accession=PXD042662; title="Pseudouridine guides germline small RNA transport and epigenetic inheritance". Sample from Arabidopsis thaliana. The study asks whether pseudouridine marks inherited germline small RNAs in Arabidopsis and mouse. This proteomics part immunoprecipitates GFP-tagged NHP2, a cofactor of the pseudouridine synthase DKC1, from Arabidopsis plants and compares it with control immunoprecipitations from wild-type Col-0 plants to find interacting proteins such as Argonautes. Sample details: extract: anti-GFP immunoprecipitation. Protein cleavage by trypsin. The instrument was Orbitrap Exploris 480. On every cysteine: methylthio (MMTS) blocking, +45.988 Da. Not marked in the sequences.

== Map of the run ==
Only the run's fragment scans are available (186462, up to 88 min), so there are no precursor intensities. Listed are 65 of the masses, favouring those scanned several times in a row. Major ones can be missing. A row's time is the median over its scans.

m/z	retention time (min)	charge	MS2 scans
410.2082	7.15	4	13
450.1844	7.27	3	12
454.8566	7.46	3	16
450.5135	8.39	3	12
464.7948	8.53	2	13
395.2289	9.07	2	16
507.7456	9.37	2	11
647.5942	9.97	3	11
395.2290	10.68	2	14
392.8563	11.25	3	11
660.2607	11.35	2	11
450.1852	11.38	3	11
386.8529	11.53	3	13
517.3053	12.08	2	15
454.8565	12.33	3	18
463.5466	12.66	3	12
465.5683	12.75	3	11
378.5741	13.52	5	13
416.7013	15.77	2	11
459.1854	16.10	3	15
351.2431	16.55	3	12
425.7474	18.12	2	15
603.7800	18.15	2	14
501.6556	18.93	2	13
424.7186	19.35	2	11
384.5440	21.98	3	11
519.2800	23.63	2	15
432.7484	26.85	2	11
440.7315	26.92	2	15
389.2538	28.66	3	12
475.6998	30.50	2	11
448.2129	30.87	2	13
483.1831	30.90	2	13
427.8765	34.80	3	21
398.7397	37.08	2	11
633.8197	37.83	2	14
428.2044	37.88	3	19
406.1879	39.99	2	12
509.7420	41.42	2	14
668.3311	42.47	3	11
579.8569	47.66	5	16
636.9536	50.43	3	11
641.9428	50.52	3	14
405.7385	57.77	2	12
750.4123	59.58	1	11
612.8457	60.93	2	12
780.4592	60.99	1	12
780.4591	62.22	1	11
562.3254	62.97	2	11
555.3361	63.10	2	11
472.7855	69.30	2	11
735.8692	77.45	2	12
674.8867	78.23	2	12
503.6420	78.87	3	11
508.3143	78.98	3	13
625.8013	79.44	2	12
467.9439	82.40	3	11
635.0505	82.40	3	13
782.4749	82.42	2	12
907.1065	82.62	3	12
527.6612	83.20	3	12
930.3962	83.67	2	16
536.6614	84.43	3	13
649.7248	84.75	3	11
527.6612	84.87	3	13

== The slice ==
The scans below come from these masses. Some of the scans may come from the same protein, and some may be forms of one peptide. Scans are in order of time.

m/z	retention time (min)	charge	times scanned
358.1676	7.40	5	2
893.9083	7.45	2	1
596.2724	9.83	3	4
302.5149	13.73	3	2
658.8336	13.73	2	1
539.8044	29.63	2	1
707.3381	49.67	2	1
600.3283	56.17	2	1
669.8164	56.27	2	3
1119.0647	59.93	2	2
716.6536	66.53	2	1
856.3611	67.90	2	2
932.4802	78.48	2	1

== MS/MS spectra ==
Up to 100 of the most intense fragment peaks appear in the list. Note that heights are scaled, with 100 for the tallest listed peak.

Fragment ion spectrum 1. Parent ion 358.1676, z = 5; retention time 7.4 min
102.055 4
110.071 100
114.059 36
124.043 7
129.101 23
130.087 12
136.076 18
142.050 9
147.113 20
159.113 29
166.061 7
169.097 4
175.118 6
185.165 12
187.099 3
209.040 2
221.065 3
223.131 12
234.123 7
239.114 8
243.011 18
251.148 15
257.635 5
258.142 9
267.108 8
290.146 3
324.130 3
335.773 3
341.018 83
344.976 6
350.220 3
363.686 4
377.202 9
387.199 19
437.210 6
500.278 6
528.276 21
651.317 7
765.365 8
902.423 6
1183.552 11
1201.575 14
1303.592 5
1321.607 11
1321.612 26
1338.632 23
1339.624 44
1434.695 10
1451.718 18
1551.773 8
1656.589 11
Match: CSVLHEGLHNHHTEK (confidence 99%)
Annotated peaks: 147.113: y(1), 377.202: y(3), 257.635: y(4)(2+), 651.317: y(5), 765.365: y(6), 902.423: y(7), 1201.575: y(10), 1338.632: y(11), 1451.718: y(12), 129.101: y(1)-18, 130.087: y(1)-17, 258.142: y(2)-18, 1183.552: y(10)-18, 1321.607: y(11)-17, 1434.695: y(12)-17, 209.040: a(2), 324.130: int. HEG, 350.220: int. VLH, 102.055: E immonium, 110.071: H immonium

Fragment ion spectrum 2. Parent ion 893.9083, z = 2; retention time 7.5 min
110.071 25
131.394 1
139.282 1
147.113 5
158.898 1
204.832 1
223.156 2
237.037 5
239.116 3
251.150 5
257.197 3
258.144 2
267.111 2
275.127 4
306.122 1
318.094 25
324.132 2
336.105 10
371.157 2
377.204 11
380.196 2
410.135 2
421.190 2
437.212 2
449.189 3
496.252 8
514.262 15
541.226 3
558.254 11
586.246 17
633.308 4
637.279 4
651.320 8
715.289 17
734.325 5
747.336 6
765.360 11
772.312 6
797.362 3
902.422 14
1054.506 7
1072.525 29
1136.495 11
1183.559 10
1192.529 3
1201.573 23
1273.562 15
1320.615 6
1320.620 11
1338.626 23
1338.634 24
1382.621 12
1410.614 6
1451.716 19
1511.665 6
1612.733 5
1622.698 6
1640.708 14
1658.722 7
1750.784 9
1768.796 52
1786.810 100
Same neutral mass as scan 1, at another charge and at about the same time. The peaks in common include scan 1's y(1), y(3), y(5), y(6), y(7), y(10), y(11) and y(12).
Match: CSVLHEGLHNHHTEK (confidence 99%)
Annotated peaks: 147.113: y(1), 377.204: y(3), 514.262: y(4), 651.320: y(5), 765.360: y(6), 902.422: y(7), 1072.525: y(9), 1201.573: y(10), 1338.626: y(11), 1451.716: y(12), 237.037: b(2), 336.105: b(3), 449.189: b(4), 586.246: b(5), 715.289: b(6), 772.312: b(7), 1136.495: b(10), 1273.562: b(11), 637.279: b(11)(2+), 1410.614: b(12), 1511.665: b(13), 1640.708: b(14), 258.144: y(2)-18, 496.252: y(4)-18, 633.308: y(5)-18, 1183.559: y(10)-18, 1320.620: y(11)-18, 318.094: b(3)-18, 747.336: b(13)-18(2+), 1622.698: b(14)-18, 558.254: a(5), 1382.621: a(12), 1786.810: precursor, 223.156: int. LH-28, 239.116: int. HT, 251.150: int. LH, 267.111: int. HE, 275.127: int. HH, 306.122: int. HEG-18, 324.132: int. HEG, 380.196: int. LHE, 437.212: int. LHEG, 110.071: H immonium

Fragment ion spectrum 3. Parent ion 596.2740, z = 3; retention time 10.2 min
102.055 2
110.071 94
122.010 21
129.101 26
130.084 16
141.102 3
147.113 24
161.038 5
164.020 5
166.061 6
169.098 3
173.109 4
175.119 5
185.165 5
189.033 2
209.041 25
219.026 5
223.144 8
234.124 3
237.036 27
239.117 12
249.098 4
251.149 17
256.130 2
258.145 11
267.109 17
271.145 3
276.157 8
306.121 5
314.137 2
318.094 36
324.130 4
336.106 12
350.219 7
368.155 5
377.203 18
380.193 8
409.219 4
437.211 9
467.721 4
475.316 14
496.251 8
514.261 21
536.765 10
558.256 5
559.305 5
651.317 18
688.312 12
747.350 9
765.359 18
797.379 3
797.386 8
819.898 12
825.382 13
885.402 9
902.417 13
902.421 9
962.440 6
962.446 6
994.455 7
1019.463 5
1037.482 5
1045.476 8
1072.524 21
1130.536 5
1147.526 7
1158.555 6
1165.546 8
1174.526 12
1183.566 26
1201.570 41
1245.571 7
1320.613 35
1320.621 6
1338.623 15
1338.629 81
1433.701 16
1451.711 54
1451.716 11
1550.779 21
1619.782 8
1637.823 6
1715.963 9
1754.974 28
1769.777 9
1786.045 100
Same neutral mass as scan 1, in a different charge state, but 3 min later. Shared peaks include that scan's y(1), y(3), y(5), y(6), y(7), y(10), y(11) and y(12).
Match: CSVLHEGLHNHHTEK (confidence 99%)
Annotated peaks: 147.113: y(1), 276.157: y(2), 377.203: y(3), 514.261: y(4), 651.317: y(5), 765.359: y(6), 902.421: y(7), 1072.524: y(9), 536.765: y(9)(2+), 1201.570: y(10), 1338.629: y(11), 1451.716: y(12), 1550.779: y(13), 1637.823: y(14), 237.036: b(2), 336.106: b(3), 885.402: b(8), 129.101: y(1)-18, 130.084: y(1)-17, 258.145: y(2)-18, 496.251: y(4)-18, 747.350: y(6)-18, 1183.566: y(10)-18, 1320.621: y(11)-18, 1433.701: y(12)-18, 1619.782: y(14)-18, 219.026: b(2)-18, 318.094: b(3)-18, 122.010: a(1), 209.041: a(2), 249.098: int. HE-18, 251.149: int. LH, 267.109: int. HE, 306.121: int. HEG-18, 324.130: int. HEG, 350.219: int. VLH, 368.155: int. HTE, 380.193: int. LHE, 437.211: int. LHEG, 102.055: E immonium, 110.071: H immonium

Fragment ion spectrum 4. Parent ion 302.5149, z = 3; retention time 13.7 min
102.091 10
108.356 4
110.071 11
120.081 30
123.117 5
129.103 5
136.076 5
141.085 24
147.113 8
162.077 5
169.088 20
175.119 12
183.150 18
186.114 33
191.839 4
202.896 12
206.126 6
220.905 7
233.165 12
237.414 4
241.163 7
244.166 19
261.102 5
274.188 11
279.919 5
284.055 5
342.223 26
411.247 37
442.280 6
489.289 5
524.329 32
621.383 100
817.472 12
Match: ANVPIHVR (confidence 99%)
Annotated peaks: 175.119: y(1), 274.188: y(2), 411.247: y(3), 206.126: y(3)(2+), 524.329: y(4), 621.383: y(5), 817.472: y(7)-17, 110.071: H immonium

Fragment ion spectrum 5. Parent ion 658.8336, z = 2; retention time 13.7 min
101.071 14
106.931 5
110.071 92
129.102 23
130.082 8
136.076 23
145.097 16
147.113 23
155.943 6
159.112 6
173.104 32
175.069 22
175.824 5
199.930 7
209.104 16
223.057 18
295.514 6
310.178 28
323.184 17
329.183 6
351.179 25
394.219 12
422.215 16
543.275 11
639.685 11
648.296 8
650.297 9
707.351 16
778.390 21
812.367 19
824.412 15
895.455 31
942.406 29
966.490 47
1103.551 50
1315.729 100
Match: GGVHAADVATQYK (confidence 99%)
Annotated peaks: 147.113: y(1), 310.178: y(2), 824.412: y(7), 895.455: y(8), 966.490: y(9), 1103.551: y(10), 351.179: b(4), 422.215: b(5), 707.351: b(8), 778.390: b(9), 129.102: y(1)-18, 543.275: y(10)-18(2+), 323.184: a(4), 394.219: a(5), 209.104: int. HA, 101.071: Q immonium, 110.071: H immonium, 136.076: Y immonium

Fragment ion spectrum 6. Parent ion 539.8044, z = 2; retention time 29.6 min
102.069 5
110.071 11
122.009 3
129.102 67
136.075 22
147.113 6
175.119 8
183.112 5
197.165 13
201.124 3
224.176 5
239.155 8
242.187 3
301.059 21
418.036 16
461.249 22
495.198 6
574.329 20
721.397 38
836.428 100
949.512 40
Match: KIDFITAGGR with an M+1 precursor (confidence 90%)
Annotated peaks: 175.119: y(1), 461.249: y(5), 574.329: y(6), 721.397: y(7), 836.428: y(8), 949.512: y(9), 242.187: b(2), 224.176: b(2)-18

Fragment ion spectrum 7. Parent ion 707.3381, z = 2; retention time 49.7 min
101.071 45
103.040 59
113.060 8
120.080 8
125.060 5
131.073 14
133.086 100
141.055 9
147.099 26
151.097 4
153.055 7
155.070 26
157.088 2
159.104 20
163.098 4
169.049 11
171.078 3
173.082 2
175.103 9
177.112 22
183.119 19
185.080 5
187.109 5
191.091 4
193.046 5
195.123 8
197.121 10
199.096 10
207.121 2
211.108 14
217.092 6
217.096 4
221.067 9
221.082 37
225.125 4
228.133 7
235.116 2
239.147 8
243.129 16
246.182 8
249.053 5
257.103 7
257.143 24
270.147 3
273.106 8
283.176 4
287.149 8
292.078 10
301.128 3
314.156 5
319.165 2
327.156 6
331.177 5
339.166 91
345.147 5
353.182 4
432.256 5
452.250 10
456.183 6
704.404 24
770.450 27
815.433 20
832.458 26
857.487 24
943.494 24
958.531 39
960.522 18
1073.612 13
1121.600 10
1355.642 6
Match: ACAYTSPLQGISR with an M+1 precursor (confidence 70%)
Annotated peaks: 432.256: y(4), 770.450: y(7), 857.487: y(8), 958.531: y(9), 1121.600: y(10), 292.078: b(3), 193.046: a(2), 101.071: Q immonium

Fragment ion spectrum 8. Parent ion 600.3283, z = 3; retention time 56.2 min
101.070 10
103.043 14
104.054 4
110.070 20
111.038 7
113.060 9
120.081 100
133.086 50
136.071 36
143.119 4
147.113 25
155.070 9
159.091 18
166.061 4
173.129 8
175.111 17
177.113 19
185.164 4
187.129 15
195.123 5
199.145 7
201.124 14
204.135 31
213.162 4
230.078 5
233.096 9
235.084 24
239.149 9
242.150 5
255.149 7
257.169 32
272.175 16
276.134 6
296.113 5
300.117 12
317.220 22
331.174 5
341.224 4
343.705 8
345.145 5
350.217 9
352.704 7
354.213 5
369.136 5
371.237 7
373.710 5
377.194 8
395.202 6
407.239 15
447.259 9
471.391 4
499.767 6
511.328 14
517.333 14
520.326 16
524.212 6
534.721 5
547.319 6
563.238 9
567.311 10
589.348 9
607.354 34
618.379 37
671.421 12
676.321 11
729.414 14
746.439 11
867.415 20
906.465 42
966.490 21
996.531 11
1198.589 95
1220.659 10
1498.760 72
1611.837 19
Match: VIHGISPSDFQTSILGK (confidence 99%)
Annotated peaks: 147.113: y(1), 204.135: y(2), 317.220: y(3), 517.333: y(5), 618.379: y(6), 746.439: y(7), 447.259: y(8)(2+), 213.162: b(2), 350.217: b(3), 407.239: b(4), 520.326: b(5), 607.354: b(6), 352.704: b(7)(2+), 906.465: b(9), 729.414: y(7)-17, 589.348: b(6)-18, 343.705: b(7)-18(2+), 185.164: a(2), 300.117: int. PSD, 395.202: int. HGIS, 101.070: Q immonium, 110.070: H immonium, 120.081: F immonium

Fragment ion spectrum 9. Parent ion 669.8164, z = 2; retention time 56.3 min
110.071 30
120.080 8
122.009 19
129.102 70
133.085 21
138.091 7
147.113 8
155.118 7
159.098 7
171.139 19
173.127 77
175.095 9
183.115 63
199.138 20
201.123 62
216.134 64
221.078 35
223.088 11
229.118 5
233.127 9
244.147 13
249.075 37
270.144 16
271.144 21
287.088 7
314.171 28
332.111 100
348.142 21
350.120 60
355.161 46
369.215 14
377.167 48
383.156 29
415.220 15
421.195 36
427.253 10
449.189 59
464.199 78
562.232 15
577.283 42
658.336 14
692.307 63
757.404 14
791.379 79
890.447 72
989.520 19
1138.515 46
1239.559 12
Match: VTCVVVDISKDD (confidence 99%)
Annotated peaks: 249.075: y(2), 377.167: y(3), 464.199: y(4), 577.283: y(5), 692.307: y(6), 791.379: y(7), 890.447: y(8), 989.520: y(9), 1138.515: y(10), 1239.559: y(11), 201.123: b(2), 350.120: b(3), 449.189: b(4), 183.115: b(2)-18, 332.111: b(3)-18, 173.127: a(2), 421.195: a(4), 216.134: int. SK, 229.118: int. DI, 314.171: int. VVD, 348.142: int. CVV, 415.220: int. VDIS, 427.253: int. VVDI

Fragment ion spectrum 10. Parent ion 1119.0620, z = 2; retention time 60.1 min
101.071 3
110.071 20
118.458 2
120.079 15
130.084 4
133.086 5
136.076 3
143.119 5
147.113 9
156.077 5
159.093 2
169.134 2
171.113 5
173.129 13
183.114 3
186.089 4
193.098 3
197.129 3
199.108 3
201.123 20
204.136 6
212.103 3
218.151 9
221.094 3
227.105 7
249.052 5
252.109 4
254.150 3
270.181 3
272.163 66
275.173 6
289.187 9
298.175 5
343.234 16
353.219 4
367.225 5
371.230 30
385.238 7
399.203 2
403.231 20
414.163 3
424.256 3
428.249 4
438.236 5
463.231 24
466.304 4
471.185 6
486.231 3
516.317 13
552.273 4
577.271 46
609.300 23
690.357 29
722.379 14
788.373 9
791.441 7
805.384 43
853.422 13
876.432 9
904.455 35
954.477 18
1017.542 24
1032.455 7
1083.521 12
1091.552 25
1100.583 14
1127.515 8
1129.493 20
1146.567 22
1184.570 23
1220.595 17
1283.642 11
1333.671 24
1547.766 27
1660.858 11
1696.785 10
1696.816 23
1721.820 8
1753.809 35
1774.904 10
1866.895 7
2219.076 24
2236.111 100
Match: TVAVIGPNSDVTETMIGNYAGK (confidence 99%)
Annotated peaks: 147.113: y(1), 204.136: y(2), 275.173: y(3), 438.236: y(4), 552.273: y(5), 609.300: y(6), 722.379: y(7), 853.422: y(8), 1083.521: y(10), 1184.570: y(11), 1696.785: y(16), 1753.809: y(17), 1866.895: y(18), 201.123: b(2), 272.163: b(3), 371.230: b(4), 954.477: b(10), 1283.642: b(13), 130.084: y(1)-17, 183.114: b(2)-18, 254.150: b(3)-18, 353.219: b(4)-18, 466.304: b(5)-18, 173.129: a(2), 343.234: a(4), 270.181: int. VAV, 414.163: int. PNSD, 136.076: Y immonium

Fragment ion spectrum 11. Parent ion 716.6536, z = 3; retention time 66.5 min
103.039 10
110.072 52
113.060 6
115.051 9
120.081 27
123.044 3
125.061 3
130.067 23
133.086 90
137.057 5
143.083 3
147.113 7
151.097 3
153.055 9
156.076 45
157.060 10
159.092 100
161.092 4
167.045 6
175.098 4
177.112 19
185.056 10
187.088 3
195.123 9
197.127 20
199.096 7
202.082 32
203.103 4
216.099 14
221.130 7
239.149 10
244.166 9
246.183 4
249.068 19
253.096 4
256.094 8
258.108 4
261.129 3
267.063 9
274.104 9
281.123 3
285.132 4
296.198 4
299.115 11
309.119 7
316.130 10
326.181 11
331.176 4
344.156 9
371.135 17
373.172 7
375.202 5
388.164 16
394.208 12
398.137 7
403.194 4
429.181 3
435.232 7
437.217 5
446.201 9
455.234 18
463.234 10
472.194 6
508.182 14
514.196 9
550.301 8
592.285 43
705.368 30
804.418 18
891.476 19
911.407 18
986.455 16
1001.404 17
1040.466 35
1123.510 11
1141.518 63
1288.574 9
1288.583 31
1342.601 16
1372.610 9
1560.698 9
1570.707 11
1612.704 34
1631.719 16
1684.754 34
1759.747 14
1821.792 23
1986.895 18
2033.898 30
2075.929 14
Match: SNWEAGNTFTCSVLHEGLH (confidence 90%)
Annotated peaks: 156.076: y(1), 326.181: y(3), 455.234: y(4), 592.285: y(5), 705.368: y(6), 891.476: y(8), 1040.466: y(9), 1141.518: y(10), 1288.583: y(11), 1560.698: y(14), 1631.719: y(15), 202.082: b(2), 388.164: b(3), 437.217: y(4)-18, 1123.510: y(10)-18, 185.056: b(2)-17, 371.135: b(3)-17, 216.099: int. NT, 258.108: int. EAG, 316.130: int. WE, 344.156: int. AGNT, 110.072: H immonium, 120.081: F immonium, 159.092: W immonium

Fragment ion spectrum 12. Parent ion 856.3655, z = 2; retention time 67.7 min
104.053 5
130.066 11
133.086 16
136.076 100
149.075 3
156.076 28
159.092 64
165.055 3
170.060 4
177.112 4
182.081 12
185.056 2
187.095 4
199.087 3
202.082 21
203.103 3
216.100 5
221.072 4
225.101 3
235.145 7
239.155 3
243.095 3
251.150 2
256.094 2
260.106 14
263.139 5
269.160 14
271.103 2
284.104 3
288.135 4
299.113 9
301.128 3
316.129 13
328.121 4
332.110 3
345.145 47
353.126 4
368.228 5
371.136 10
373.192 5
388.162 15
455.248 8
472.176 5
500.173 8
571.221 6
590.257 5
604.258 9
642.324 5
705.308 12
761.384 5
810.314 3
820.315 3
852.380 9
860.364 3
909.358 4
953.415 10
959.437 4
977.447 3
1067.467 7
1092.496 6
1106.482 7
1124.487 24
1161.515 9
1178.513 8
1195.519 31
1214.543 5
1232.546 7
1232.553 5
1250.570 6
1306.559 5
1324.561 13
Relative to scan 11, this peptide measures about 436.22 Da lighter. The peaks in common include that scan's b(2), b(3) and y(1). Shifted by that mass: that scan's y(10) to 705.308 (y(6) here), y(11) to 852.380 (y(7) here), y(14) to 1124.487 (y(10) here), y(15) to 1195.519 (y(11) here).
Match: SNWEAGNTFTCSVLH (confidence 99%)
Annotated peaks: 156.076: y(1), 269.160: y(2), 368.228: y(3), 604.258: y(5), 705.308: y(6), 852.380: y(7), 953.415: y(8), 1067.467: y(9), 1124.487: y(10), 1195.519: y(11), 1324.561: y(12), 202.082: b(2), 388.162: b(3), 860.364: b(8), 251.150: y(2)-18, 1106.482: y(10)-18, 1178.513: y(11)-17, 1306.559: y(12)-18, 185.056: b(2)-17, 371.136: b(3)-17, 500.173: b(4)-17, 571.221: b(5)-17, 288.135: int. WE-28, 301.128: int. NW, 316.129: int. WE, 159.092: W immonium

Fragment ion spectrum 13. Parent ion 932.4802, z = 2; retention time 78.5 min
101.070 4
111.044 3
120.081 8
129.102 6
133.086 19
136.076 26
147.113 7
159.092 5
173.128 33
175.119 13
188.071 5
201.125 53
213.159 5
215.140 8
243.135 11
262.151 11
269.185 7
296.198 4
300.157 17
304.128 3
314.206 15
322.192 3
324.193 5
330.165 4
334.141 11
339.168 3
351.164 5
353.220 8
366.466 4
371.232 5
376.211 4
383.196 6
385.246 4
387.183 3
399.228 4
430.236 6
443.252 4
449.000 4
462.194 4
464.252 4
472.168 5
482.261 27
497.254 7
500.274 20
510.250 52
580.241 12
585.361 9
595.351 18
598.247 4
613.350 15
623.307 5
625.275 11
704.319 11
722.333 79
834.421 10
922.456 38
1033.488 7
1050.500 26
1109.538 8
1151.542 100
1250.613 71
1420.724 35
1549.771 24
Match: TVIEGLVTESLPNGMFR with an M+1 precursor (confidence 85%) / TVIEGLVTESLPN(deam)GMFR (confidence 5%)
Annotated peaks under the best match: 175.119: y(1), 322.192: y(2), 510.250: y(4), 834.421: y(7), 1050.500: y(9), 1151.542: y(10), 1250.613: y(11), 1420.724: y(13), 1549.771: y(14), 201.125: b(2), 314.206: b(3), 443.252: b(4), 500.274: b(5), 613.350: b(6), 704.319: y(6)-17, 1033.488: y(9)-17, 296.198: b(3)-18, 482.261: b(5)-18, 595.351: b(6)-18, 173.128: a(2), 585.361: a(6), 213.159: int. VI, 215.140: int. IE-28, 243.135: int. IE, 300.157: int. IEG, 330.165: int. VTE, 371.232: int. GLVT, 120.081: F immonium

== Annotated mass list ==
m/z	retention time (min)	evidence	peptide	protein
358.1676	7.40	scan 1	CSVLHEGLHNHHTEK	-
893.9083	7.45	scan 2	CSVLHEGLHNHHTEK	-
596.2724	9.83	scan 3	CSVLHEGLHNHHTEK	-
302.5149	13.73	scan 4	ANVPIHVR	BXL1
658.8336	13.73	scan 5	GGVHAADVATQYK	VDAC2
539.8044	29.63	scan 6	KIDFITAGGR with an M+1 precursor	FPG1
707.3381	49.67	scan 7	ACAYTSPLQGISR with an M+1 precursor (uncertain)	BXL1, if the peptide is right
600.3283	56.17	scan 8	VIHGISPSDFQTSILGK	FPG1
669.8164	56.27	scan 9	VTCVVVDISKDD	-
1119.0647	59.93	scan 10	TVAVIGPNSDVTETMIGNYAGK	BXL1
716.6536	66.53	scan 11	SNWEAGNTFTCSVLHEGLH	-
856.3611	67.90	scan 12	SNWEAGNTFTCSVLH	-
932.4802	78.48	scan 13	TVIEGLVTESLPNGMFR with an M+1 precursor	At4g11175

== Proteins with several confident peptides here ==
- Scans 4 and 10: 2 peptides of Beta-D-xylosidase 1 (BXL1, Q9FGY1). These scans cover residues 52-59 and 419-440 of its 774 residues. Scan 7 may belong here too.
- Scans 6 and 8: 2 peptides of Formamidopyrimidine-DNA glycosylase (FPG1, O80358). These scans cover residues 34-50 and 258-267 of its 390 residues.